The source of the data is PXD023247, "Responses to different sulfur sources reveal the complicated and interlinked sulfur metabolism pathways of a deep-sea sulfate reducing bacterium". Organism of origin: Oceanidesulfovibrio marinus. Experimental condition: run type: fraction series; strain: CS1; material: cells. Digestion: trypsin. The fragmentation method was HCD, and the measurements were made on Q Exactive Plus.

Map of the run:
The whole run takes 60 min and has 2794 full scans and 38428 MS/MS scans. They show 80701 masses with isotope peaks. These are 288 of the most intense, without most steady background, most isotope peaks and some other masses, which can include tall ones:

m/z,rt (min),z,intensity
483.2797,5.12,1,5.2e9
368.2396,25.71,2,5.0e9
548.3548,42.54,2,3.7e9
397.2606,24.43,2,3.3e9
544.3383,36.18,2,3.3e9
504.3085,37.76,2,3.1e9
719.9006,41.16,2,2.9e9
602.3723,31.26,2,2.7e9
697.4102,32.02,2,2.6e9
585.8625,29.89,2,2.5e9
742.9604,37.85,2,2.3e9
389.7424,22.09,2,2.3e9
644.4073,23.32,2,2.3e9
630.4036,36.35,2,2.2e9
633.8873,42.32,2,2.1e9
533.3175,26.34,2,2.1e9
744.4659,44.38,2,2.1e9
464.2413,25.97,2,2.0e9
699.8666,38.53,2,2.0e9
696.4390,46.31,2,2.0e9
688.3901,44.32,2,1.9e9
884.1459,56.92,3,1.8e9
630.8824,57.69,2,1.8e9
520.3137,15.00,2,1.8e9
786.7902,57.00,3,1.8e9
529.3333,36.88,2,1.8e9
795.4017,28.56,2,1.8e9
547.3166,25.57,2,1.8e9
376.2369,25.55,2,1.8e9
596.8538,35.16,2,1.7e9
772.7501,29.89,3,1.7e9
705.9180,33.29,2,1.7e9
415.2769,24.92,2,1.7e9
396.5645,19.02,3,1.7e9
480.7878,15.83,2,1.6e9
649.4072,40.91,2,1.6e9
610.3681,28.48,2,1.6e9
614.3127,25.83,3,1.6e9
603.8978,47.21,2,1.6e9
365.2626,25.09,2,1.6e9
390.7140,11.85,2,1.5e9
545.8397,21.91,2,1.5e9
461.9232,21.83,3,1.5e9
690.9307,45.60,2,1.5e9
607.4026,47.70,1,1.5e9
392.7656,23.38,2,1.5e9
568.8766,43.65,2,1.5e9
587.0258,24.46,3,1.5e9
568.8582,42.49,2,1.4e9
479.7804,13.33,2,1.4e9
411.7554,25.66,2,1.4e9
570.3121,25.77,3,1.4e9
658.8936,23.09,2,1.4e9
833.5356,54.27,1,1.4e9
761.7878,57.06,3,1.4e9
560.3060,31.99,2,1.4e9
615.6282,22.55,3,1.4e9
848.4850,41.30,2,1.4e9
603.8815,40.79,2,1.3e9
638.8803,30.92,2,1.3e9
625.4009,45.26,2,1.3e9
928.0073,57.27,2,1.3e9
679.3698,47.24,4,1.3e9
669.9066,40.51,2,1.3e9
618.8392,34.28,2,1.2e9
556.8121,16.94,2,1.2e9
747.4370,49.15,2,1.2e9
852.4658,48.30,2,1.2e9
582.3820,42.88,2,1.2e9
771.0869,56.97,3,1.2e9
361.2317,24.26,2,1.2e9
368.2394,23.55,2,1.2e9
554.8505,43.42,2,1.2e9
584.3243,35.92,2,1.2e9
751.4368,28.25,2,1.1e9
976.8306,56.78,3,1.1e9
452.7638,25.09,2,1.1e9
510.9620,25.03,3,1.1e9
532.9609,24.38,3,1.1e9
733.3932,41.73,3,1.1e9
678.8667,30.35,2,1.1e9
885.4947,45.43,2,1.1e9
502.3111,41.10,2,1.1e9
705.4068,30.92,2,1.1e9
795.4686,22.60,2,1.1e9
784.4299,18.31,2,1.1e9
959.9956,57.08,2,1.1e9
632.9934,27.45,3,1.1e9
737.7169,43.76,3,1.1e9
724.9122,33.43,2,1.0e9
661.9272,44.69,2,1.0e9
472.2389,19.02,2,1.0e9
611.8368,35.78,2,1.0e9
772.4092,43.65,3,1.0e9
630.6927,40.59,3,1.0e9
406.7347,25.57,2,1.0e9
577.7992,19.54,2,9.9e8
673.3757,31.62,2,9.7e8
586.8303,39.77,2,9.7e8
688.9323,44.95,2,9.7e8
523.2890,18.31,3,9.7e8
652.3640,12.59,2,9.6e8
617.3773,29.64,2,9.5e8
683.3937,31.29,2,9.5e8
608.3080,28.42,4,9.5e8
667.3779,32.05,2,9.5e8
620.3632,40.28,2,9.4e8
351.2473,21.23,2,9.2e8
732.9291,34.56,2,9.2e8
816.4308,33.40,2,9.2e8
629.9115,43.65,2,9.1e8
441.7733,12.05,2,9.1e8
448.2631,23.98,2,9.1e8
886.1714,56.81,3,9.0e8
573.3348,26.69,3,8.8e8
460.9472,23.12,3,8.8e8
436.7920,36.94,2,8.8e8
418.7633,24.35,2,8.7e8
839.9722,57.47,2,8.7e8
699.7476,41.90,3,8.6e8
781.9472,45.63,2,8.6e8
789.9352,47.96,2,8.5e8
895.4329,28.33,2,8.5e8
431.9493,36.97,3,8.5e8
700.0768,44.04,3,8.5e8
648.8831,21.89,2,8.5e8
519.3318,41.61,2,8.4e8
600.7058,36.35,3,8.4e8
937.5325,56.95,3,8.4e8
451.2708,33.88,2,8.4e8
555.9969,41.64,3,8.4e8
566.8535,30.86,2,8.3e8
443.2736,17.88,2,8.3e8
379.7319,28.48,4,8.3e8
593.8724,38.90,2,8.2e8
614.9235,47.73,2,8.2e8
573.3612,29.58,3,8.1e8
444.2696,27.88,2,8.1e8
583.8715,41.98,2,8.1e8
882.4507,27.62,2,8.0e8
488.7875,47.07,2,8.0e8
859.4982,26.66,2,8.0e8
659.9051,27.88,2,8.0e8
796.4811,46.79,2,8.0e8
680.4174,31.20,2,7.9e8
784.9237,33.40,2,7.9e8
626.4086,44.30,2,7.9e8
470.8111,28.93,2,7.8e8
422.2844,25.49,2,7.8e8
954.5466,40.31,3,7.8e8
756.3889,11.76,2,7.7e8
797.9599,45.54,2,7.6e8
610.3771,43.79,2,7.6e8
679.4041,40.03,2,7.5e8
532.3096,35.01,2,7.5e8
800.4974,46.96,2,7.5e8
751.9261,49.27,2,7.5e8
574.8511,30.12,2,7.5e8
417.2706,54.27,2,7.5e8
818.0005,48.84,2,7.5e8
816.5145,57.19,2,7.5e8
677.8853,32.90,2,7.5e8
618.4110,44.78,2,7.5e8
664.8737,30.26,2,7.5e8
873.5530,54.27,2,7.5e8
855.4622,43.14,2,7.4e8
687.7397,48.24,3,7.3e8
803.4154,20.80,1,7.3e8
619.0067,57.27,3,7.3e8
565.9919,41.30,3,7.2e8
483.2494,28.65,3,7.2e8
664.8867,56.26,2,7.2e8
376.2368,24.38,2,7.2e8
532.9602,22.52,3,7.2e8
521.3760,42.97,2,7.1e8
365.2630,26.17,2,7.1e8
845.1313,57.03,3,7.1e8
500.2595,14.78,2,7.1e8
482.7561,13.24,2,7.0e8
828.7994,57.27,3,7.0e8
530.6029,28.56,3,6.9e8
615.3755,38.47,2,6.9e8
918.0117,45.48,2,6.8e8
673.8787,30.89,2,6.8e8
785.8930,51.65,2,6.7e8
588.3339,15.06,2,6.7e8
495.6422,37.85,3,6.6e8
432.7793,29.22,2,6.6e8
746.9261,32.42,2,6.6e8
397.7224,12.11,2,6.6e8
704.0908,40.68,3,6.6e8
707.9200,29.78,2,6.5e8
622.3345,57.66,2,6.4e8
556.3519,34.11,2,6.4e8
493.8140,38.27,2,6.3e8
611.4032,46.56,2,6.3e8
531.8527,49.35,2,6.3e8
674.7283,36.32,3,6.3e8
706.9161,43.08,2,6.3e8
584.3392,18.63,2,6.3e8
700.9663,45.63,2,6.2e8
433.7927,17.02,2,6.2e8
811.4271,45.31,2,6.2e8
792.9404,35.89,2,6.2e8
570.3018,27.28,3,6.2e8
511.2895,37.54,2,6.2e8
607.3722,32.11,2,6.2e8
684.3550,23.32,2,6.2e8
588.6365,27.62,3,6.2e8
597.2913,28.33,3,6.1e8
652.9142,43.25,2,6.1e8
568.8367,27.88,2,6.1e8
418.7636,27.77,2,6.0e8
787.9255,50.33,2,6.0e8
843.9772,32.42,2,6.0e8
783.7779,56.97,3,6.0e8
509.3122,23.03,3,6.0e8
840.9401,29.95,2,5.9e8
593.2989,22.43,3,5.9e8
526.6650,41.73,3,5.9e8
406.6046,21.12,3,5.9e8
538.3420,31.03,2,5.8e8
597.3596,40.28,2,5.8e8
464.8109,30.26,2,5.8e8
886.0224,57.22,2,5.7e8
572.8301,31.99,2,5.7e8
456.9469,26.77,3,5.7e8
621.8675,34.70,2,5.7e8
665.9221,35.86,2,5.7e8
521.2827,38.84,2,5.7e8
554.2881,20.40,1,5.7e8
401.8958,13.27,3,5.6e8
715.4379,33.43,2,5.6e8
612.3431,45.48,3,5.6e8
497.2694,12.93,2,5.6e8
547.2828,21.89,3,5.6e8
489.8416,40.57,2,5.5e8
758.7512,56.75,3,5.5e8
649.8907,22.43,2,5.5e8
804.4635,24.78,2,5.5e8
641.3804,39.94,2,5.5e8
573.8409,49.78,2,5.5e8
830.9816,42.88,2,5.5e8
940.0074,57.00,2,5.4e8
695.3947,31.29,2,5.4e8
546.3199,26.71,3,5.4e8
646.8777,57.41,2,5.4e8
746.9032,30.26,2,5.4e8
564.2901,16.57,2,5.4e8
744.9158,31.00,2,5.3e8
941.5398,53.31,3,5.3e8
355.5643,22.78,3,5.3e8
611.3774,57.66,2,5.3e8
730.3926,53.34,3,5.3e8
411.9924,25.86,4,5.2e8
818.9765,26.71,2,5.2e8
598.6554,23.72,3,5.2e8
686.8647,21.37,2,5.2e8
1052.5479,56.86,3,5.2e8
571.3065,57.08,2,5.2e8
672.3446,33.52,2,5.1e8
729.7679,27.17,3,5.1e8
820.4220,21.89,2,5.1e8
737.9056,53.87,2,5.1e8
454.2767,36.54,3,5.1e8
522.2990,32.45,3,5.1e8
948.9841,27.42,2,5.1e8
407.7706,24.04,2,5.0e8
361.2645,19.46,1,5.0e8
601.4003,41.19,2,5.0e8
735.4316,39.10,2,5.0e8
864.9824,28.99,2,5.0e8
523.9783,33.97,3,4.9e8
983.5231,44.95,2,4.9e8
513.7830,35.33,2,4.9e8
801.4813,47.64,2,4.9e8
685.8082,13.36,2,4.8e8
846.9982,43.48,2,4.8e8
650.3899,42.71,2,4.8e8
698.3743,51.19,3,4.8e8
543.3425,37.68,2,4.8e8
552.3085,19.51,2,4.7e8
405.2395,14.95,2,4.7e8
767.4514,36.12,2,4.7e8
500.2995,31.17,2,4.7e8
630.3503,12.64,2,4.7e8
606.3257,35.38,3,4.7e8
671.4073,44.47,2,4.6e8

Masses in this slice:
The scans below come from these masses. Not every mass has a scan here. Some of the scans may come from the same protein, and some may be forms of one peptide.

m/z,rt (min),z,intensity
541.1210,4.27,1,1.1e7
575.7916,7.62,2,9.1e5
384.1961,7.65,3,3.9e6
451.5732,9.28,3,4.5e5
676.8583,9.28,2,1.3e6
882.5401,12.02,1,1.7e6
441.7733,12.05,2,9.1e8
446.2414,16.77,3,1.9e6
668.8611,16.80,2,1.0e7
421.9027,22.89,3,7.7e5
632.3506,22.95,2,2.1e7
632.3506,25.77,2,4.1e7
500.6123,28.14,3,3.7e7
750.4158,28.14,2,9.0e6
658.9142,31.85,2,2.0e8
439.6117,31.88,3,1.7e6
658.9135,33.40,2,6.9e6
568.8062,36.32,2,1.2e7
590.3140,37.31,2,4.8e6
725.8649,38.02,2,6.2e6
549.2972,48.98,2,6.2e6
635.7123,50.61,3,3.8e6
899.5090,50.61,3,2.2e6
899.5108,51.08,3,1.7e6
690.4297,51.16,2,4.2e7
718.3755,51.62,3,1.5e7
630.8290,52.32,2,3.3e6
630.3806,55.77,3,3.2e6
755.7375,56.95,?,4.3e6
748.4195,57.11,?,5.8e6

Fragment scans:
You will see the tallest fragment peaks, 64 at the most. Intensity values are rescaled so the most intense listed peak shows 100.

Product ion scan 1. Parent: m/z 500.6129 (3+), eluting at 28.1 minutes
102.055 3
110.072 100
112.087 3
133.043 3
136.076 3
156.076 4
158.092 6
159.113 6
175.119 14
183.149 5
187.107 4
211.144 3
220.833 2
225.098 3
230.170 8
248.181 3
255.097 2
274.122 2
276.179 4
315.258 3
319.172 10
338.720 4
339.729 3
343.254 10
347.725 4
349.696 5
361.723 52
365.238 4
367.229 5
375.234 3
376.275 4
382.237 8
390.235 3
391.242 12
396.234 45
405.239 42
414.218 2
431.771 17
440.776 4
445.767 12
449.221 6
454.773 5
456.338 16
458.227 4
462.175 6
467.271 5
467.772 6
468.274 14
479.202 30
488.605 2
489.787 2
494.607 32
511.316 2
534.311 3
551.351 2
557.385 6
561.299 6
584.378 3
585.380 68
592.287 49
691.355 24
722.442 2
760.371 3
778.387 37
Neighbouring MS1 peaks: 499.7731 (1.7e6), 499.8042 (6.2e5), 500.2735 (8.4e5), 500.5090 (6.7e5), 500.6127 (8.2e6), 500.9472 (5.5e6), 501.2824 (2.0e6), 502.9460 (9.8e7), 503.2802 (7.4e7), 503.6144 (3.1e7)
Matches:
1) [TMT6plex]-ILEHSVLC[Carbamidomethyl]GSR (secure, 99%)
Fragment annotation: immonium E at 102.055; immonium H at 110.072; immonium R-NH3 at 112.087; immonium C(cam) at 133.043; y1-NH3+ at 158.092; SV-CO internal at 159.113; y1+ at 175.119; SV internal at 187.107; HS internal at 225.098; tag ion at 230.170; LC[Carbamidomethyl] internal at 274.122; a1+ at 315.258; y3+ at 319.172; b1+ at 343.254; b4++ at 361.723; b5-H2O++ at 396.234; b5++ at 405.239; b6-H2O++ at 445.767; y8-H2O++ at 449.221; b6++ at 454.773; b2+ at 456.338; y8++ at 458.227; y4-NH3+ at 462.175; y4+ at 479.202; precursor-H2O+++ at 494.607; b7++ at 511.316; a3+ at 557.385; b3+ at 585.380; y5+ at 592.287; y6+ at 691.355; b4+ at 722.442; y7-H2O+ at 760.371; y7+ at 778.387

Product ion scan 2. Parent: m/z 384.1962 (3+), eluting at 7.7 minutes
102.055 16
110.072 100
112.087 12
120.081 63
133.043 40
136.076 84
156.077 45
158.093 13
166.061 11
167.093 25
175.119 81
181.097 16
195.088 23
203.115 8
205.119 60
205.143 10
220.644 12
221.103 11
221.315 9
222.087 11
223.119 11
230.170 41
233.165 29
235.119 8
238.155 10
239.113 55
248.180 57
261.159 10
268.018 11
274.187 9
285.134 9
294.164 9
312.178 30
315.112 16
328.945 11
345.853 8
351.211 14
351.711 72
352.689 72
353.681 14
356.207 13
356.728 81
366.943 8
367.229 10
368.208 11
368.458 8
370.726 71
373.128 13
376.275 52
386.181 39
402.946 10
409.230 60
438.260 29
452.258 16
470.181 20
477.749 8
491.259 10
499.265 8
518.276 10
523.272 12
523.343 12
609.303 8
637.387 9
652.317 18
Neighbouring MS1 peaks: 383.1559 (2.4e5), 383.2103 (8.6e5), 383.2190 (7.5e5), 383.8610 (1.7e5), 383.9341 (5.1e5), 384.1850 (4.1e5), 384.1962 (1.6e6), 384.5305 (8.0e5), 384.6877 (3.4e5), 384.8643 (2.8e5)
Matches:
1) THFLENPHR (secure, 99%)
Fragment annotation: immonium E at 102.055; immonium H at 110.072; immonium R-NH3 at 112.087; immonium F at 120.081; y1-NH3+ at 158.093; y1+ at 175.119; y3++ at 205.119; b2-H2O+ at 221.103; b2+ at 239.113; y2+ at 312.178; b3+ at 386.181; y3+ at 409.230; b4+ at 499.265; y4+ at 523.272; y5+ at 652.317

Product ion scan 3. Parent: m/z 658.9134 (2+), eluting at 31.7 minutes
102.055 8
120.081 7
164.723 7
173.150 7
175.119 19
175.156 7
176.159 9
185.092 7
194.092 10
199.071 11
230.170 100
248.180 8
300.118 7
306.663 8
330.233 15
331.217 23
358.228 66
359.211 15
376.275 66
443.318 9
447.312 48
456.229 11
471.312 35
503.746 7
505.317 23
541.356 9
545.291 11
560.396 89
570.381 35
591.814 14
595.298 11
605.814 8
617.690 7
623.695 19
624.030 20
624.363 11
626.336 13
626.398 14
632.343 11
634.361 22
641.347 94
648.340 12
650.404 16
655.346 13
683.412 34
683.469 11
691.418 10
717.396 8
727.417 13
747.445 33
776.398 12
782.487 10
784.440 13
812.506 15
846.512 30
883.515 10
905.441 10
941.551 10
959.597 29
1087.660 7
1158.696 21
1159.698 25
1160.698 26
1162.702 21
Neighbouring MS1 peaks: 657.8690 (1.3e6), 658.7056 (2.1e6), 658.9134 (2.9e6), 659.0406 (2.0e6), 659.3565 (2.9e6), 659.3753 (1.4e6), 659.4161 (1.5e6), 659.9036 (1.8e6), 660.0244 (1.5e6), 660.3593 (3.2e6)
Matches:
1) [TMT6plex]-QIVLEEK[TMT6plex] (secure, 99%)
Fragment annotation: immonium E at 102.055; tag ion at 230.170; a1+ at 330.233; b1+ at 358.228; y1+ at 376.275; a2+ at 443.318; b2+ at 471.312; y2+ at 505.317; b3+ at 570.381; y3+ at 634.361; precursor-NH3++ at 650.404; b4+ at 683.469; y4+ at 747.445; b5+ at 812.506; y5+ at 846.512; b6+ at 941.551; y6+ at 959.597
Probably mixed in: [TMT6plex]-TDTTQETSTVGPLQIR, 3+, precursor 659.36. Ions: y1+ at 175.119; y5+ at 626.398; b4+ at 648.340; b5+ at 776.398; y7+ at 782.487; b6+ at 905.441

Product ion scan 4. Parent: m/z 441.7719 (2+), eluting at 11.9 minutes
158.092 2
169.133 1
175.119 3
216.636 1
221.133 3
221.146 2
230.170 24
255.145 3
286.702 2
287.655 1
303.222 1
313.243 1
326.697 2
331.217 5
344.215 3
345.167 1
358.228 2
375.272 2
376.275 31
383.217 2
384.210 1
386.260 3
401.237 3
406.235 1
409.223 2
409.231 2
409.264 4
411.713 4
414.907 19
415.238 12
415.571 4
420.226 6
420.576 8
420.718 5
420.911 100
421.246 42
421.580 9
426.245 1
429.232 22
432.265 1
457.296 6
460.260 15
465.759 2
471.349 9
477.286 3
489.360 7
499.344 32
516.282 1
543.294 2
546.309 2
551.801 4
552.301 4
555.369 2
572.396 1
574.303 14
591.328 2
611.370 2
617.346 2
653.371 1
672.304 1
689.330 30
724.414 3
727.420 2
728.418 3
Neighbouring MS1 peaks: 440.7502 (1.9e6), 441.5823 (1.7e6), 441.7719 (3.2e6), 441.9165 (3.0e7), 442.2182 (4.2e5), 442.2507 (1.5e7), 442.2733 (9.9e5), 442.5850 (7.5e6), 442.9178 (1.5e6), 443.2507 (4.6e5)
Matches:
1) [TMT6plex]-GAVPGPR (probable, 90%)
Fragment annotation: y1-NH3+ at 158.092; y1+ at 175.119; tag ion at 230.170; y2-NH3+ at 255.145; b2+ at 358.228; y4-NH3+ at 409.223; y4+ at 426.245; b3+ at 457.296; b5+ at 611.370

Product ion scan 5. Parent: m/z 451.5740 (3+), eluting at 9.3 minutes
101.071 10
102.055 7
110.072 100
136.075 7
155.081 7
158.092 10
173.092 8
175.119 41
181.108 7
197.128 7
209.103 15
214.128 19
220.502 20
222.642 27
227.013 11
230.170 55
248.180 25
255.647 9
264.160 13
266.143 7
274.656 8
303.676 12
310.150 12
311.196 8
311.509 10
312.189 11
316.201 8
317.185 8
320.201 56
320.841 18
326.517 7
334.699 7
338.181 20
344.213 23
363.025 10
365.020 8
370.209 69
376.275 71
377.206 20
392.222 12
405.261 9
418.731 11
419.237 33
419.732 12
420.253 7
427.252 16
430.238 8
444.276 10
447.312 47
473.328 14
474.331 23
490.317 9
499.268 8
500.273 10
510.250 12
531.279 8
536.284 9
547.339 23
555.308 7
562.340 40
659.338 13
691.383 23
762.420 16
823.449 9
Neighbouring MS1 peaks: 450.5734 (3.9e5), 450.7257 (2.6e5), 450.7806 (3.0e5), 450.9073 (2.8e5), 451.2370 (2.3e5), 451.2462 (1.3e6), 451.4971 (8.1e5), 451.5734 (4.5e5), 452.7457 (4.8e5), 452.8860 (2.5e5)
Matches:
1) [TMT6plex]-M[Oxidation]PGQM[Oxidation]GNK[TMT6plex] (probable, 90%)
Fragment annotation: immonium Q at 101.071; tag ion at 230.170; y1+ at 376.275; b1+ at 377.206; precursor-CH4SO+++ at 430.238; y2+ at 490.317; b3+ at 531.279; y3+ at 547.339; b4+ at 659.338

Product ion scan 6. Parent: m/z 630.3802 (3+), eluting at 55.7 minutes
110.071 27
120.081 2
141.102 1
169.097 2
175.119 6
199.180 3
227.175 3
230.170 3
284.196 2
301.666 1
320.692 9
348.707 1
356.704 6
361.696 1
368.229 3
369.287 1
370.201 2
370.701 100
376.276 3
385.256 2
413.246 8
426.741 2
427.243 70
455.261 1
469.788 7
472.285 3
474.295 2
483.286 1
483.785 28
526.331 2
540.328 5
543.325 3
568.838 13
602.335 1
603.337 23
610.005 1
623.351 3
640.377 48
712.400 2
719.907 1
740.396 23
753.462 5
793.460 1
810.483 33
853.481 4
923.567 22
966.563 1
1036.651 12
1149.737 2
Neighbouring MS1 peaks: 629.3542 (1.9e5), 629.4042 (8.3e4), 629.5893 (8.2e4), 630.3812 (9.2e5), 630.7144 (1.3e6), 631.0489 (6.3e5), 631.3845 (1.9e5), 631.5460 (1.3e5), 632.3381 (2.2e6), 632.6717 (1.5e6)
Matches:
1) [TMT6plex]-MLEHLLIGLPASPLR (secure, 99%)
Fragment annotation: immonium H at 110.071; PA-CO internal at 141.102; PA internal at 169.097; y1+ at 175.119; LL-CO internal at 199.180; LL internal at 227.175; tag ion at 230.170; LIG internal at 284.196; y6++ at 320.692; b4-H2O++ at 361.696; y3-NH3+ at 368.229; b4++ at 370.701; y3+ at 385.256; b5++ at 427.243; y4-NH3+ at 455.261; y4+ at 472.285; b2+ at 474.295; b6++ at 483.785; b7++ at 540.328; y5+ at 543.325; b8++ at 568.838; b3+ at 603.337; y6-NH3+ at 623.351; y6+ at 640.377; a4+ at 712.400; b4+ at 740.396; y7+ at 753.462; y8-NH3+ at 793.460; y8+ at 810.483; b5+ at 853.481; y9+ at 923.567; b6+ at 966.563; y10+ at 1036.651; y11+ at 1149.737

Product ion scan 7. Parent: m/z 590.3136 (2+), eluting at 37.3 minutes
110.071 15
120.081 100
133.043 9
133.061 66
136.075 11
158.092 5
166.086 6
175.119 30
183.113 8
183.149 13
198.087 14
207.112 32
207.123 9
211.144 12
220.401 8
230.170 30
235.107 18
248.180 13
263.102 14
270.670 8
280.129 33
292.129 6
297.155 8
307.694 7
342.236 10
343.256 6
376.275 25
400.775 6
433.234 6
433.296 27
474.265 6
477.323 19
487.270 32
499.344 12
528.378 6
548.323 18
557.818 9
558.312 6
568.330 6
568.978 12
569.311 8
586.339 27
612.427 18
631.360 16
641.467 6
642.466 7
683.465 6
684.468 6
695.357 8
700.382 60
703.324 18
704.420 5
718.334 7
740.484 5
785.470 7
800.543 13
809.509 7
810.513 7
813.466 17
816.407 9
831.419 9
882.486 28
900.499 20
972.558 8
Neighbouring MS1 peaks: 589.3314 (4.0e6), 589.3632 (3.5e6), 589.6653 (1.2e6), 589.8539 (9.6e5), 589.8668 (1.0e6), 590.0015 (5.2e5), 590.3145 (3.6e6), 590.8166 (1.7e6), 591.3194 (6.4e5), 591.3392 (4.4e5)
Matches:
1) [TMT6plex]-AGEVNLSFN (secure, 99%)
Fragment annotation: immonium F at 120.081; y1+ at 133.061; SF-CO internal at 207.112; tag ion at 230.170; SF internal at 235.107; y2-NH3+ at 263.102; y2+ at 280.129; b3+ at 487.270; b4-H2O+ at 568.330; b4+ at 586.339; b5+ at 700.382; a6+ at 785.470; b6+ at 813.466; b7-H2O+ at 882.486; b7+ at 900.499

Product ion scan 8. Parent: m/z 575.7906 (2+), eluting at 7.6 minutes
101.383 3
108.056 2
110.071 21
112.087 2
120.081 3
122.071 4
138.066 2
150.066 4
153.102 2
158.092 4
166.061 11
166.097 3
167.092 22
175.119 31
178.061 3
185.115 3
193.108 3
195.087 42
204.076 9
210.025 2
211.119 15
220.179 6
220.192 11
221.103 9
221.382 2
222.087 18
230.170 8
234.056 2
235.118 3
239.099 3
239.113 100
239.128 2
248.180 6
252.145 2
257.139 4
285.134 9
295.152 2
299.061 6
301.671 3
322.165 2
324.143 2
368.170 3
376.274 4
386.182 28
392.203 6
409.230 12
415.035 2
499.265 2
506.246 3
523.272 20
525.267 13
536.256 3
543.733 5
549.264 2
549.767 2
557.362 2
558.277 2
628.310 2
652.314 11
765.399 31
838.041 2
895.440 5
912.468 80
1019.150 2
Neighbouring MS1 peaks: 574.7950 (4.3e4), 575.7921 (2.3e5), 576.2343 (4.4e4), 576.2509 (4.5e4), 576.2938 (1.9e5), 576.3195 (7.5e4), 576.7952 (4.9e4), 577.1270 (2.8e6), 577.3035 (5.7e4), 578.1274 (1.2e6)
The same neutral mass as scan 2, in a different charge state and at about the same time. The peaks in common include that scan's b2+, b3+, b4+, y1+, y3+, y4+ and y5+.
Matches:
1) THFLENPHR (secure, 99%)
Fragment annotation: immonium H at 110.071; immonium R-NH3 at 112.087; immonium F at 120.081; y1-NH3+ at 158.092; y1+ at 175.119; a2+ at 211.119; b2-H2O+ at 221.103; PH internal at 235.118; b2+ at 239.113; HF-CO internal at 257.139; HF internal at 285.134; y2-NH3+ at 295.152; b3-H2O+ at 368.170; b3+ at 386.182; y3-NH3+ at 392.203; y3+ at 409.230; b4+ at 499.265; y4-NH3+ at 506.246; y4+ at 523.272; y8++ at 525.267; b5+ at 628.310; y5+ at 652.314; y6+ at 765.399; y7-NH3+ at 895.440; y7+ at 912.468

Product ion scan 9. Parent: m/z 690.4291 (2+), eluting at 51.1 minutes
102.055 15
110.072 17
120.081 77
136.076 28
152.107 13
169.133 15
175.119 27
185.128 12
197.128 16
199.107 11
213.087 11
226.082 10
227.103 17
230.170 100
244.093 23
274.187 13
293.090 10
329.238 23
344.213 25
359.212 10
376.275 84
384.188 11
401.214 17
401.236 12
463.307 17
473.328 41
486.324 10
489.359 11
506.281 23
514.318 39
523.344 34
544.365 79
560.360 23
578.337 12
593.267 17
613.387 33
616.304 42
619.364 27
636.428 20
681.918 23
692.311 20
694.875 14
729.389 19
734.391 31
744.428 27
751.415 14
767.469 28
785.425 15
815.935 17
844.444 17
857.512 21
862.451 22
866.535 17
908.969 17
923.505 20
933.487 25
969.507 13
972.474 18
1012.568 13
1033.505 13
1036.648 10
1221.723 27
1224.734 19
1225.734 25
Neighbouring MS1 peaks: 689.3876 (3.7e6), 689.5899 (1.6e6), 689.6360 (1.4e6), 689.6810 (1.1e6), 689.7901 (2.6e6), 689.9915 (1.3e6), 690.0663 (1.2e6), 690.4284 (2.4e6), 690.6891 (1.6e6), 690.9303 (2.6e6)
Matches:
1) [TMT6plex]-NGLVMIFK[TMT6plex] (secure, 99%)
Fragment annotation: immonium F at 120.081; tag ion at 230.170; b1+ at 344.213; y1+ at 376.275; b2+ at 401.236; a3+ at 486.324; b3+ at 514.318; y2+ at 523.344; b4+ at 613.387; y3+ at 636.428; precursor-NH3++ at 681.918; b5+ at 744.428; y4+ at 767.469; b6+ at 857.512; y5+ at 866.535; y7+ at 1036.648
Probably mixed in: [TMT6plex]-EDAM[Oxidation]ILDIPTFDSK[TMT6plex], 3+, precursor 690.37. Ions: y2+ at 463.307; y3+ at 578.337; b4+ at 692.311; y6+ at 923.505; b7+ at 1033.505

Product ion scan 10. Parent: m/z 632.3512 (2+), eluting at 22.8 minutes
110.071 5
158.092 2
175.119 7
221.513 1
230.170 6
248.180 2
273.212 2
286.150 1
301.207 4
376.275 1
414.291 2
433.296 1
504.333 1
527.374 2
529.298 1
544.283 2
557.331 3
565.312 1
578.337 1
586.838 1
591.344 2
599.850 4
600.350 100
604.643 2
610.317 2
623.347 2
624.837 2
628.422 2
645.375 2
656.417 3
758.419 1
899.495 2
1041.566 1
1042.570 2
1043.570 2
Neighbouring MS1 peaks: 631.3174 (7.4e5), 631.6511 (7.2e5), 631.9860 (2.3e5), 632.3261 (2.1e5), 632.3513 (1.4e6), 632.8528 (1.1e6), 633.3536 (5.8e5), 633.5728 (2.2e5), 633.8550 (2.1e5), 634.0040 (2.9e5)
Matches:
1) [TMT6plex]-ALLEM[Oxidation]GTQR (probable, 90%)
Fragment annotation: y1-NH3+ at 158.092; y1+ at 175.119; tag ion at 230.170; a1+ at 273.212; y2-NH3+ at 286.150; b1+ at 301.207; b2+ at 414.291; b3+ at 527.374; y5-CH4SO+ at 544.283; precursor-CH4SO++ at 600.350; precursor-H2O++ at 623.347; a4+ at 628.422; b4+ at 656.417; y8-CH4SO+ at 899.495

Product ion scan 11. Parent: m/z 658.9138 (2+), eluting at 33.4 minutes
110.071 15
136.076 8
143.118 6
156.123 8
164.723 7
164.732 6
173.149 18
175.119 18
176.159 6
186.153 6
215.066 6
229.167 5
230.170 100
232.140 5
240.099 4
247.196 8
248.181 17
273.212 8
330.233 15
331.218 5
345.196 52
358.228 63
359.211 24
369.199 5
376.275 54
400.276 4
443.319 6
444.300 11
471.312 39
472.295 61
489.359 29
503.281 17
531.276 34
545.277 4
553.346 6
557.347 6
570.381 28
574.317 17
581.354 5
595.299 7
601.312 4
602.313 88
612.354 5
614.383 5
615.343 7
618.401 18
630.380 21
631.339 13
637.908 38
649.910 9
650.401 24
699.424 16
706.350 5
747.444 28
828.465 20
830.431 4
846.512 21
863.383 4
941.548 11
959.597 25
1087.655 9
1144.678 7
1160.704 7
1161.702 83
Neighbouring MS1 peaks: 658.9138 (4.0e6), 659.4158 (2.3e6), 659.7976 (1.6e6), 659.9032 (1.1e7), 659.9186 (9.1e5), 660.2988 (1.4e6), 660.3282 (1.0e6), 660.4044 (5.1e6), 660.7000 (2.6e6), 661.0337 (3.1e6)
Matches:
1) [TMT6plex]-QIVELEK[TMT6plex] (uncertain, 45%)
2) [TMT6plex]-QIVLEEK[TMT6plex] (outside chance, 30%)
3) anything else (outside chance, 25%)
The peaks leave doubt about the order of one residue pair.
Fragment annotation (best match): tag ion at 230.170; a1+ at 330.233; b1+ at 358.228; y1+ at 376.275; a2+ at 443.319; b2+ at 471.312; b3+ at 570.381; y3+ at 618.401; precursor-H2O++ at 649.910; precursor-NH3++ at 650.401; b4+ at 699.424; y4+ at 747.444; y5+ at 846.512; b6+ at 941.548; y6+ at 959.597

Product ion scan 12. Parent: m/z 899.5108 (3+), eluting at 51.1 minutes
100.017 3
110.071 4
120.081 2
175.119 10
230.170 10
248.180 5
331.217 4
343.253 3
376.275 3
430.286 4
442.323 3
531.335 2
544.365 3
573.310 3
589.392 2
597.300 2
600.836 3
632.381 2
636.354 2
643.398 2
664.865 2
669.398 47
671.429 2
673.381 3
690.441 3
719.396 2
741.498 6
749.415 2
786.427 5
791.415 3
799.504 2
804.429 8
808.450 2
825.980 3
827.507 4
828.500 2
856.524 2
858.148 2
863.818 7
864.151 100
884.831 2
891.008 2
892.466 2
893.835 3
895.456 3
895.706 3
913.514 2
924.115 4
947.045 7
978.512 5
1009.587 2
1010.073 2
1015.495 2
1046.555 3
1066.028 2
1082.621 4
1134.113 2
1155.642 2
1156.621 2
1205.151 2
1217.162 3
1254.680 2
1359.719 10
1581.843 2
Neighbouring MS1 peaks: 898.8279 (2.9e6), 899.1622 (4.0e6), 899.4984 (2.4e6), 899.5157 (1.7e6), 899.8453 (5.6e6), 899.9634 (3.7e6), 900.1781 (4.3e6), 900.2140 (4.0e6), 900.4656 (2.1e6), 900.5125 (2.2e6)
Matches:
1) [TMT6plex]-TVTTGN[Deamidated]LEVVDVRPEDNLLIIR (secure, 98%)
Fragment annotation: y1+ at 175.119; tag ion at 230.170; b1+ at 331.217; b2+ at 430.286; b3+ at 531.335; b4+ at 632.381; y11++ at 669.398; y6+ at 741.498; b6+ at 804.429; y14++ at 825.980; y7+ at 856.524; precursor-NH3+++ at 893.835; y16++ at 947.045; b16++ at 978.512; b8+ at 1046.555; y9+ at 1082.621; y20++ at 1134.113; b20++ at 1205.151; b11+ at 1359.719

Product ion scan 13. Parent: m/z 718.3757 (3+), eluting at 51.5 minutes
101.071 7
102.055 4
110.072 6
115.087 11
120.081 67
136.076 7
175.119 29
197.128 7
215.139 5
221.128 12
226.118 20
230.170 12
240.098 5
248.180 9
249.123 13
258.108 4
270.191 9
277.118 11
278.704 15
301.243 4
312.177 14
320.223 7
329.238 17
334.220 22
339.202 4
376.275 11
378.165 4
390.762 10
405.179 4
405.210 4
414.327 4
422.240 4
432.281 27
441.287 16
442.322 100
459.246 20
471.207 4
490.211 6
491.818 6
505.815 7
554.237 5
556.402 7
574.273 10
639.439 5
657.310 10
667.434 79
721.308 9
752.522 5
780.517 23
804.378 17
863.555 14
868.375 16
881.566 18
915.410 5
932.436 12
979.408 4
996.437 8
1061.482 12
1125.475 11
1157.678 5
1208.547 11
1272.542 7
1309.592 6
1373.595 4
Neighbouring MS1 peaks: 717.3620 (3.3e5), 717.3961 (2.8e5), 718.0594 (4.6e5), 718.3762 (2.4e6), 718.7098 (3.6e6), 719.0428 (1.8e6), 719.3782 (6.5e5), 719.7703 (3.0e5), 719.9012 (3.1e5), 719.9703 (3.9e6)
Matches:
1) [TMT6plex]-VIPQLTFEQFM[Oxidation]DFHR (secure, 99%)
Fragment annotation: immonium Q at 101.071; immonium E at 102.055; immonium H at 110.072; immonium F at 120.081; y1+ at 175.119; LT-H2O internal at 197.128; LT internal at 215.139; TF-CO internal at 221.128; PQ internal at 226.118; tag ion at 230.170; EQ-H2O internal at 240.098; TF internal at 249.123; EQ internal at 258.108; FE internal at 277.118; a1+ at 301.243; y2+ at 312.177; b1+ at 329.238; IPQ internal at 339.202; TFE internal at 378.165; FEQ internal at 405.179; a2+ at 414.327; b2+ at 442.322; y3+ at 459.246; y7-NH3++ at 490.211; y8-H2O++ at 554.237; y4+ at 574.273; a4+ at 639.439; y5-CH4SO+ at 657.310; b4+ at 667.434; y5+ at 721.308; a5+ at 752.522; b5+ at 780.517; y6-CH4SO+ at 804.378; b6-H2O+ at 863.555; y6+ at 868.375; b6+ at 881.566; y7-CH4SO+ at 932.436; y7-NH3+ at 979.408; y7+ at 996.437; y8-CH4SO+ at 1061.482; y8+ at 1125.475; b8+ at 1157.678; y9-CH4SO+ at 1208.547; y9+ at 1272.542; y10-CH4SO+ at 1309.592; y10+ at 1373.595

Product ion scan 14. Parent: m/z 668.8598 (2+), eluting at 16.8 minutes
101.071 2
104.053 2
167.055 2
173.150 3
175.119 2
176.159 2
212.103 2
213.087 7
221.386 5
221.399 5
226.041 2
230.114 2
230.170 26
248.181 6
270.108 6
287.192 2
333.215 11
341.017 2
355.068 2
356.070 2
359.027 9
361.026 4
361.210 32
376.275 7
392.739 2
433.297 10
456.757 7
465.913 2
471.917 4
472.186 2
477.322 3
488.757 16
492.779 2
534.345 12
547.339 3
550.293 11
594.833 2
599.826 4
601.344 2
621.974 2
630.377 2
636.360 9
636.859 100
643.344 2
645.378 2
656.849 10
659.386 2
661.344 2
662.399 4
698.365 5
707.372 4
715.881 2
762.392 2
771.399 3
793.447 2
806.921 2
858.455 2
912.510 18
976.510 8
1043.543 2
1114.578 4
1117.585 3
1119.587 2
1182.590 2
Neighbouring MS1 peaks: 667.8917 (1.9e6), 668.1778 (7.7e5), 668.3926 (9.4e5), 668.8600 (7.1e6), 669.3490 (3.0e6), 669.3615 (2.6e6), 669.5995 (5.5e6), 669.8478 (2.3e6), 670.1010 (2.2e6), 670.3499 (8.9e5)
Relative to scan 5, this peptide measures about 16.00 Da lighter. Shared peaks include that scan's y1+ and y3+. Shifted by that mass: scan 5's b1+ to 361.210, b4+ to 643.344.
Matches:
1) [TMT6plex]-MPGQM[Oxidation]GNK[TMT6plex] (probable, 90%)
Fragment annotation: immonium Q at 101.071; immonium M at 104.053; tag ion at 230.170; a1+ at 333.215; b1+ at 361.210; y1+ at 376.275; y7-CH4SO++ at 456.757; y7++ at 488.757; y3+ at 547.339; y4-CH4SO+ at 630.377; precursor-CH4SO++ at 636.859; b4+ at 643.344; y7-CH4SO+ at 912.510; y7+ at 976.510

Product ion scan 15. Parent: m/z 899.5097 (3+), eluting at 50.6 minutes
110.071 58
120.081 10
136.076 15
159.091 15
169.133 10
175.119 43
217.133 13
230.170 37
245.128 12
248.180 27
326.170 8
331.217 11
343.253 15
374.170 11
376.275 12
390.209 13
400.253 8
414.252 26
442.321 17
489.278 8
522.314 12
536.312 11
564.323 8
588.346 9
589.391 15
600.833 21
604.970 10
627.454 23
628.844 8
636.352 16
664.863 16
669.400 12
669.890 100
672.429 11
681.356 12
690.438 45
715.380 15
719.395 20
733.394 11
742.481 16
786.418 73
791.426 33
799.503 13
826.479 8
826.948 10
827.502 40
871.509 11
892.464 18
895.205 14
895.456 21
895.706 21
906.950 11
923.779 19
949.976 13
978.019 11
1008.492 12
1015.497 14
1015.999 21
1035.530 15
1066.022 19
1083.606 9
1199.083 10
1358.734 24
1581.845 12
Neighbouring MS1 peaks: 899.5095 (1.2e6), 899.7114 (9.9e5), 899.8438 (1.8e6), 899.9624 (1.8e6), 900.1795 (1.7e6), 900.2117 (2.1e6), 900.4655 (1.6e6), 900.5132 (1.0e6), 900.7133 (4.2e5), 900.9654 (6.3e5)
Matches:
1) [TMT6plex]-TVTTGNLEVVDVRPEDN[Deamidated]LLIIR (favoured, 75%)
2) anything else (outside chance, 25%)
Fragment annotation: y1+ at 175.119; tag ion at 230.170; b1+ at 331.217; y5+ at 627.454; y11++ at 669.890; y6+ at 742.481; b6-NH3+ at 786.418; y14++ at 826.479; b16++ at 978.019; b17++ at 1035.530; y9+ at 1083.606; b11+ at 1358.734

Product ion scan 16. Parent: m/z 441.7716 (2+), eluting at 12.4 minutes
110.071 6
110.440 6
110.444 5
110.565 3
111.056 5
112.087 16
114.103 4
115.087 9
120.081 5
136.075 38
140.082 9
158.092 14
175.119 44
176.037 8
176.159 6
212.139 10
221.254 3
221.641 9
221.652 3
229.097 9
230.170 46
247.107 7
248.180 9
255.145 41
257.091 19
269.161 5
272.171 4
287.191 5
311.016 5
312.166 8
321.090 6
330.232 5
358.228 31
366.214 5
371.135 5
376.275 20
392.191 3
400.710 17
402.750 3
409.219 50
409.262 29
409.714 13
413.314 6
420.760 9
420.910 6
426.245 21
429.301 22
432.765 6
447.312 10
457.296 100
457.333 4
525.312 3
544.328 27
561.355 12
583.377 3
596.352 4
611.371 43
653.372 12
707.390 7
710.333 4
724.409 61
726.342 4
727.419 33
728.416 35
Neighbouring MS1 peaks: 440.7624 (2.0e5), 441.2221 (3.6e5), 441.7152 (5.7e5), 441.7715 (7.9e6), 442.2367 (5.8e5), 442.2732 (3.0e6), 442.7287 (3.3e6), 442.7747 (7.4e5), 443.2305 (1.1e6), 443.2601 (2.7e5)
The same precursor as scan 4. Shared peaks include scan 4's b2+, b3+, b5+, y1+ and y4+.
Matches:
1) [TMT6plex]-GAVPGPR (probable, 95%)
Fragment annotation: immonium R-NH3 at 112.087; y1-NH3+ at 158.092; y1+ at 175.119; tag ion at 230.170; y2-NH3+ at 255.145; y2+ at 272.171; b1+ at 287.191; y3-NH3+ at 312.166; a2+ at 330.232; b2+ at 358.228; y4-NH3+ at 409.219; y4+ at 426.245; a3+ at 429.301; precursor-H2O++ at 432.765; b3+ at 457.296; y5+ at 525.312; a5+ at 583.377; y6+ at 596.352; b5+ at 611.371

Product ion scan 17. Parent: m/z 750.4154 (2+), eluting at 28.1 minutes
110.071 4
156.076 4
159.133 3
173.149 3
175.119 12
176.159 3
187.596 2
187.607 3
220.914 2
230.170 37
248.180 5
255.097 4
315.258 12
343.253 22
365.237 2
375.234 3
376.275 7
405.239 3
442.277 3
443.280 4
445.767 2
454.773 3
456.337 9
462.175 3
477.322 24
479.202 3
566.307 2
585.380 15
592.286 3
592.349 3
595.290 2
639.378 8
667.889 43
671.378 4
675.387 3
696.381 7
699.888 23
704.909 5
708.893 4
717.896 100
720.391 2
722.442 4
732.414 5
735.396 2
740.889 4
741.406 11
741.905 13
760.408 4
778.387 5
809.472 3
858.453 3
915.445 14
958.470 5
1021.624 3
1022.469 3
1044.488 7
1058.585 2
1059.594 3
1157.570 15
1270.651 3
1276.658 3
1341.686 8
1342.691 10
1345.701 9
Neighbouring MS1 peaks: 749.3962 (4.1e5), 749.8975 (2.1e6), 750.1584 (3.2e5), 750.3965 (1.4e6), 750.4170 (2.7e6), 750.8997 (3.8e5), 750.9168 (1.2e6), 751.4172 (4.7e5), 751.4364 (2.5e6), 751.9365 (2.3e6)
The same neutral mass as scan 1, in a different charge state and at about the same time. Recurring here: that scan's b3+, b4+, b5++, b6++, y1+, y4+, y5+ and y7+.
Matches:
1) [TMT6plex]-ILEHSVLC[Carbamidomethyl]GSR (secure, 99%)
Fragment annotation: immonium H at 110.071; y1+ at 175.119; tag ion at 230.170; a1+ at 315.258; b1+ at 343.253; b5++ at 405.239; b6-H2O++ at 445.767; b6++ at 454.773; b2+ at 456.337; y4-NH3+ at 462.175; y4+ at 479.202; b3+ at 585.380; y5+ at 592.286; b4+ at 722.442; precursor-H2O++ at 741.406; precursor-NH3++ at 741.905; y7+ at 778.387; b5+ at 809.472; y8+ at 915.445; b7+ at 1021.624; y9+ at 1044.488; y10+ at 1157.570

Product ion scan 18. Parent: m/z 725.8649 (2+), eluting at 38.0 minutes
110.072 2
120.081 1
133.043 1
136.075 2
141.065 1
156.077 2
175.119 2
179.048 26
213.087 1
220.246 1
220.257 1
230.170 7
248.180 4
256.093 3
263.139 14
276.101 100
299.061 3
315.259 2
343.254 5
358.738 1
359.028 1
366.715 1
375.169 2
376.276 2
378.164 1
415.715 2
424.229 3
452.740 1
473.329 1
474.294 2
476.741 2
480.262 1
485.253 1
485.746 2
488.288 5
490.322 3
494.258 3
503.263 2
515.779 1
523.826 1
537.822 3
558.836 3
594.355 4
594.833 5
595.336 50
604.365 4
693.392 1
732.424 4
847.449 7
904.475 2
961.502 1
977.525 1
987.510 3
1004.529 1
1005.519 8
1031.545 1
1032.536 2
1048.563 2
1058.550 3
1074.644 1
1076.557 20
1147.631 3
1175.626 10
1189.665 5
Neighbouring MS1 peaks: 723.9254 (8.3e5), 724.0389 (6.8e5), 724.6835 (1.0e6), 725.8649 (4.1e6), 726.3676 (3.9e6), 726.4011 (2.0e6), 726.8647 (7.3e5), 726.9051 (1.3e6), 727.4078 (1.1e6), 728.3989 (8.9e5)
Matches:
1) [TMT6plex]-IFNQDGTAVPC[Carbamidomethyl] (secure, 99%)
Fragment annotation: immonium F at 120.081; immonium C(cam) at 133.043; y1+ at 179.048; tag ion at 230.170; y2+ at 276.101; a1+ at 315.259; b1+ at 343.254; y3+ at 375.169; b2+ at 490.322; b3+ at 604.365; b4+ at 732.424; b5+ at 847.449; b6+ at 904.475; a7+ at 977.525; b7-H2O+ at 987.510; b7+ at 1005.519; a8+ at 1048.563; b8-H2O+ at 1058.550; b8+ at 1076.557; a9+ at 1147.631; b9+ at 1175.626

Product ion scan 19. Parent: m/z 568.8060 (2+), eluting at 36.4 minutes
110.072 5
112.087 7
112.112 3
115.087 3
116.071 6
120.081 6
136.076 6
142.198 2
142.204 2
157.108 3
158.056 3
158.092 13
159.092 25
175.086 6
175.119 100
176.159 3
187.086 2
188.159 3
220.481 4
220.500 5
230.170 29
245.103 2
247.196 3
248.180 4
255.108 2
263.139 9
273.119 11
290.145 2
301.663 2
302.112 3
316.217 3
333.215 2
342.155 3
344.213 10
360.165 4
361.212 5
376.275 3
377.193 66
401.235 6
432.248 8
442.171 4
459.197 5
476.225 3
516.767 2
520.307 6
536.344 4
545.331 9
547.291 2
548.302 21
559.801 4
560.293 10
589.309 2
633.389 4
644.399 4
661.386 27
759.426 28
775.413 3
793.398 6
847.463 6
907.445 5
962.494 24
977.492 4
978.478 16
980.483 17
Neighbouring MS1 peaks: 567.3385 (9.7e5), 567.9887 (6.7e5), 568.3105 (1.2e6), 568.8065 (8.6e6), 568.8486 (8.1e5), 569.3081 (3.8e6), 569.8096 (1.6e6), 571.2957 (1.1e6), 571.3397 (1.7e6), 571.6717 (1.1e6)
Matches:
1) [TMT6plex]-NGFLWDR (secure, 99%)
Fragment annotation: immonium R-NH3 at 112.087; immonium F at 120.081; y1-H2O+ at 157.108; y1-NH3+ at 158.092; immonium W at 159.092; y1+ at 175.119; tag ion at 230.170; y2-NH3+ at 273.119; y2+ at 290.145; WD internal at 302.112; a1+ at 316.217; b1+ at 344.213; b2+ at 401.235; y3-NH3+ at 459.197; y3+ at 476.225; a3+ at 520.307; b3+ at 548.302; precursor-H2O++ at 559.801; precursor-NH3++ at 560.293; y4+ at 589.309; a4+ at 633.389; b4+ at 661.386; y6+ at 793.398; b5+ at 847.463; b6+ at 962.494

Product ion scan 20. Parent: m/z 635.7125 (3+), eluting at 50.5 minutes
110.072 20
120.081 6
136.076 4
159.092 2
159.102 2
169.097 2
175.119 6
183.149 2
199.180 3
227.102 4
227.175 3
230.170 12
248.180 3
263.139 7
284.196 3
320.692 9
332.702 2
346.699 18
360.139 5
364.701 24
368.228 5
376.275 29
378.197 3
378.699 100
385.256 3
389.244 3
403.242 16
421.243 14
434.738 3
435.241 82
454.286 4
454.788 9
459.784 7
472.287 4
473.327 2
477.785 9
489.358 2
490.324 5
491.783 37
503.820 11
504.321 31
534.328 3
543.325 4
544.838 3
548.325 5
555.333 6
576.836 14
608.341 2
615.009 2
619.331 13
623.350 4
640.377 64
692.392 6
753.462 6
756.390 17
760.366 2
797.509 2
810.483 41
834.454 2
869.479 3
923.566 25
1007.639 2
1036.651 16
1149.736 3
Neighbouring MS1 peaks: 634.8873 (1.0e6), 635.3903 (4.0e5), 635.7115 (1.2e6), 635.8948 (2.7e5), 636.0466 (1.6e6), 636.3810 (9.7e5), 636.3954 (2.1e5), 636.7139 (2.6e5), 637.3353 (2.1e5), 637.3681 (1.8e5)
Against scan 6, the neutral mass is about 16.00 Da heavier. Recurring here: that scan's y5+, y6+, y6++, y7+, y8+, y9+, y10+ and y11+. Shifted by that mass, divided by the ion's charge: that scan's b3+ to 619.331, b4+ to 756.390, b4++ to 378.699, b5+ to 869.479, b5++ to 435.241.
Matches:
1) [TMT6plex]-M[Oxidation]LEHLLIGLPASPLR (secure, 99%)
Fragment annotation: immonium H at 110.072; PA internal at 169.097; y1+ at 175.119; LL-CO internal at 199.180; LL internal at 227.175; tag ion at 230.170; LIG internal at 284.196; y6++ at 320.692; y3-NH3+ at 368.228; b4++ at 378.699; y3+ at 385.256; b5++ at 435.241; y4+ at 472.287; b6++ at 491.783; y5+ at 543.325; b7++ at 548.325; b3-CH4SO+ at 555.333; b8++ at 576.836; b3+ at 619.331; y6-NH3+ at 623.350; y6+ at 640.377; b4-CH4SO+ at 692.392; y7+ at 753.462; b4+ at 756.390; y8+ at 810.483; b5+ at 869.479; y9+ at 923.566; y10+ at 1036.651; y11+ at 1149.736

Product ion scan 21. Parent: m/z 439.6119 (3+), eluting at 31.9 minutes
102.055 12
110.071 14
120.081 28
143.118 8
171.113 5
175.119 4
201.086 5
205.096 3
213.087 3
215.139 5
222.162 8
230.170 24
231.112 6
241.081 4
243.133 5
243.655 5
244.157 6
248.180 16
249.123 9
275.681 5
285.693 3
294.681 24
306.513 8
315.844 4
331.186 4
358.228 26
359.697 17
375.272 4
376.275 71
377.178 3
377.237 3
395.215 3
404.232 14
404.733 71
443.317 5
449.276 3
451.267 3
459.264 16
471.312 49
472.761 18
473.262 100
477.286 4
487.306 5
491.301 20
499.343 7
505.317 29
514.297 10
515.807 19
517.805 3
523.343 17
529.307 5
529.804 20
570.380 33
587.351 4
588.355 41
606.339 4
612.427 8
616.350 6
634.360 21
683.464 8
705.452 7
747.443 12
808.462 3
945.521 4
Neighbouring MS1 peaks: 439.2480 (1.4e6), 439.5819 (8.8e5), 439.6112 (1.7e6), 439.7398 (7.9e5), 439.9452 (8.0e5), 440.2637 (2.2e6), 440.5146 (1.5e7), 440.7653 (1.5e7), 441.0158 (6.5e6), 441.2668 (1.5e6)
The same neutral mass as scan 3, at another charge and at about the same time. Recurring here: scan 3's b1+, b2+, b3+, b4+, y1+, y2+, y3+ and y4+.
Matches:
1) [TMT6plex]-QIVLEEK[TMT6plex] (secure, 99%)
Fragment annotation: immonium E at 102.055; tag ion at 230.170; y2-H2O++ at 244.157; b1+ at 358.228; y1+ at 376.275; a2+ at 443.317; b2+ at 471.312; y2-H2O+ at 487.306; y2+ at 505.317; b3+ at 570.380; y3-H2O+ at 616.350; y3+ at 634.360; b4+ at 683.464; y4+ at 747.443

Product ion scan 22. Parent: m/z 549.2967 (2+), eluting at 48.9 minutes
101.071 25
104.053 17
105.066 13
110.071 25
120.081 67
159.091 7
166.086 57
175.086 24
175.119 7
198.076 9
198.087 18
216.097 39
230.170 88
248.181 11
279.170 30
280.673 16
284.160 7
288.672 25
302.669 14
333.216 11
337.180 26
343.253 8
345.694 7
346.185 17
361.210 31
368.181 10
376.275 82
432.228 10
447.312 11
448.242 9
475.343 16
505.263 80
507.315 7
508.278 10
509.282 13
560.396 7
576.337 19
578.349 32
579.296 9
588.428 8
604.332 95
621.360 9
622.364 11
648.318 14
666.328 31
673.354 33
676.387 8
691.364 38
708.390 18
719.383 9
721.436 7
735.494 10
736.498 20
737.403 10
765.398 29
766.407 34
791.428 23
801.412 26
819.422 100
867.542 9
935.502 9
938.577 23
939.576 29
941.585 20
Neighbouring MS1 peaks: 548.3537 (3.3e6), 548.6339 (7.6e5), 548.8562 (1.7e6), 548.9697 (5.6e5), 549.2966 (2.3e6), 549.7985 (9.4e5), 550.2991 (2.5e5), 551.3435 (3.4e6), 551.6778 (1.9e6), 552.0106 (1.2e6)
Matches:
1) [TMT6plex]-MSGVSQLF (secure, 99%)
Fragment annotation: immonium Q at 101.071; immonium M at 104.053; immonium F at 120.081; y1+ at 166.086; tag ion at 230.170; y2+ at 279.170; a1+ at 333.216; b1+ at 361.210; b2+ at 448.242; b3+ at 505.263; a4+ at 576.337; b4+ at 604.332; b5-H2O+ at 673.354; b5+ at 691.364; a6+ at 791.428; b6-H2O+ at 801.412; b6+ at 819.422

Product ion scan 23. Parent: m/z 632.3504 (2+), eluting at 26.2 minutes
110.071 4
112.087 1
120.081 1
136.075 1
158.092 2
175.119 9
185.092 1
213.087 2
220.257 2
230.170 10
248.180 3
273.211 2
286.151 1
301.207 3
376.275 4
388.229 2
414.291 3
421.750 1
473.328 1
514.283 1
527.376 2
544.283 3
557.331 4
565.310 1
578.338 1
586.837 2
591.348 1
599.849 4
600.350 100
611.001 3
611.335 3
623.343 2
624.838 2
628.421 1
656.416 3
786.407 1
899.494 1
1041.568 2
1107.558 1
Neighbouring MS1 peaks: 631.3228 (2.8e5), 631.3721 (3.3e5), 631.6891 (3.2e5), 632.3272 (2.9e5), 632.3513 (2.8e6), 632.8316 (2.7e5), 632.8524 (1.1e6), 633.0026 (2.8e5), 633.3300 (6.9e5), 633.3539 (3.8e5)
The same precursor as scan 10, but 3 min later. Shared peaks include scan 10's b1+, b2+, b3+, b4+ and y1+.
Matches:
1) [TMT6plex]-ALLEM[Oxidation]GTQR (probable, 90%)
Fragment annotation: immonium R-NH3 at 112.087; y1-NH3+ at 158.092; y1+ at 175.119; tag ion at 230.170; a1+ at 273.211; y2-NH3+ at 286.151; b1+ at 301.207; b2+ at 414.291; b3+ at 527.376; y5-CH4SO+ at 544.283; precursor-CH4SO++ at 600.350; precursor-H2O++ at 623.343; a4+ at 628.421; b4+ at 656.416; y7-CH4SO+ at 786.407; y8-CH4SO+ at 899.494

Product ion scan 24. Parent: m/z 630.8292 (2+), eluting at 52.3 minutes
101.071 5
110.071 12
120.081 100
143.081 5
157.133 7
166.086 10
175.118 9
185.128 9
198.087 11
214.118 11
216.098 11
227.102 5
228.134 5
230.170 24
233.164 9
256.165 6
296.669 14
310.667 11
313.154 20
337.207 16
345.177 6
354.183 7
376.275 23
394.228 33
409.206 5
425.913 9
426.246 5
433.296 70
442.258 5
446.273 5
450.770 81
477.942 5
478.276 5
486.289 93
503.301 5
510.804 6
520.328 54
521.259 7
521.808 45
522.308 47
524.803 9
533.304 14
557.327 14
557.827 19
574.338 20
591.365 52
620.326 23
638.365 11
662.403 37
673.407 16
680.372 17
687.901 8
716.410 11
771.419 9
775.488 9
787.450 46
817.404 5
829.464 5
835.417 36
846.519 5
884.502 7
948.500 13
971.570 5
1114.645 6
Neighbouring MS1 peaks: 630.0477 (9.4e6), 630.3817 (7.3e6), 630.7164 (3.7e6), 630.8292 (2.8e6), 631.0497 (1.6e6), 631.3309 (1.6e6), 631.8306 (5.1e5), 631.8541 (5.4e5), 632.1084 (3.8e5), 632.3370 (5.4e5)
Matches:
1) [TMT6plex]-M[Oxidation]SGVSQLFF (favoured, 80%)
2) anything else (outside chance, 20%)
Fragment annotation: immonium Q at 101.071; immonium F at 120.081; y1+ at 166.086; tag ion at 230.170; y2+ at 313.154; b3+ at 521.259; b4+ at 620.326; b6-CH4SO+ at 771.419; b6-H2O+ at 817.404; b6+ at 835.417; b7-CH4SO+ at 884.502; b7+ at 948.500

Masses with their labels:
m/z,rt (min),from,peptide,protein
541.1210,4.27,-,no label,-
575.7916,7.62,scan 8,THFLENPHR,Peptidase M16 (A0ABX6NEW2)
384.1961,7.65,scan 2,THFLENPHR,Peptidase M16 (A0ABX6NEW2)
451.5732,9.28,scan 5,[TMT6plex]-M[Oxidation]PGQM[Oxidation]GNK[TMT6plex],rplC
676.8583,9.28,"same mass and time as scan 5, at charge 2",[TMT6plex]-M[Oxidation]PGQM[Oxidation]GNK[TMT6plex],rplC
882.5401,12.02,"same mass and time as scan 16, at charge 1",[TMT6plex]-GAVPGPR,rplC
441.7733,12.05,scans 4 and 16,[TMT6plex]-GAVPGPR,rplC
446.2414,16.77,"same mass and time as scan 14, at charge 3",[TMT6plex]-MPGQM[Oxidation]GNK[TMT6plex],rplC
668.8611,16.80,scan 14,[TMT6plex]-MPGQM[Oxidation]GNK[TMT6plex],rplC
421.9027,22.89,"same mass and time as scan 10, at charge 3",[TMT6plex]-ALLEM[Oxidation]GTQR,Peptidase M16 (A0ABX6NEW2)
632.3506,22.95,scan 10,[TMT6plex]-ALLEM[Oxidation]GTQR,Peptidase M16 (A0ABX6NEW2)
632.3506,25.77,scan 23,[TMT6plex]-ALLEM[Oxidation]GTQR,Peptidase M16 (A0ABX6NEW2)
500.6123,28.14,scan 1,[TMT6plex]-ILEHSVLC[Carbamidomethyl]GSR,Peptidase M16 (A0ABX6NEW2)
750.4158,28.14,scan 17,[TMT6plex]-ILEHSVLC[Carbamidomethyl]GSR,Peptidase M16 (A0ABX6NEW2)
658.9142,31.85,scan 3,[TMT6plex]-QIVLEEK[TMT6plex],Peptidase M16 (A0ABX6NEW2)
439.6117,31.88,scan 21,[TMT6plex]-QIVLEEK[TMT6plex],Peptidase M16 (A0ABX6NEW2)
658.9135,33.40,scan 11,[TMT6plex]-QIVELEK[TMT6plex] (only a guess),-
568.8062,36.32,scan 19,[TMT6plex]-NGFLWDR,Peptidase M16 (A0ABX6NEW2)
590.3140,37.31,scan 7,[TMT6plex]-AGEVNLSFN,Peptidase M16 (A0ABX6NEW2)
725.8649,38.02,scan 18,[TMT6plex]-IFNQDGTAVPC[Carbamidomethyl],rplC
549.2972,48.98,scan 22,[TMT6plex]-MSGVSQLF,Peptidase M16 (A0ABX6NEW2)
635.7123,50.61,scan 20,[TMT6plex]-M[Oxidation]LEHLLIGLPASPLR,Peptidase M16 (A0ABX6NEW2)
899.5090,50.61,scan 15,[TMT6plex]-TVTTGNLEVVDVRPEDN[Deamidated]LLIIR (uncertain),"rplC, if the peptide is right"
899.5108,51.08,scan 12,[TMT6plex]-TVTTGN[Deamidated]LEVVDVRPEDNLLIIR,rplC
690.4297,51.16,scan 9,[TMT6plex]-NGLVMIFK[TMT6plex],rplC
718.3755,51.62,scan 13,[TMT6plex]-VIPQLTFEQFM[Oxidation]DFHR,Peptidase M16 (A0ABX6NEW2)
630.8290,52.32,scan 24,[TMT6plex]-M[Oxidation]SGVSQLFF (uncertain),"Peptidase M16 (A0ABX6NEW2), if the peptide is right"
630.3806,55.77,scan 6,[TMT6plex]-MLEHLLIGLPASPLR,Peptidase M16 (A0ABX6NEW2)
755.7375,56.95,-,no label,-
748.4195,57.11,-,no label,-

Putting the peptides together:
- Scans 1, 2, 3, 6, 7, 8, 10, 13, 17, 19, 20, 21, 22 and 23: 9 peptides of Peptidase M16 (E8L03_09480, A0ABX6NEW2). These scans cover residues 65-75, 198-212, 297-320, 451-459, 583-591, 662-668, 701-708 and 832-838 of its 985 residues. Scan 24 may belong here too.
- Scans 4, 5, 9, 12, 14, 16 and 18: 5 peptides of Large ribosomal subunit protein uL3 (rplC, A0A6P1ZDV1). These scans cover residues 15-25 and 162-206 of its 208 residues. Scan 15 may belong here too.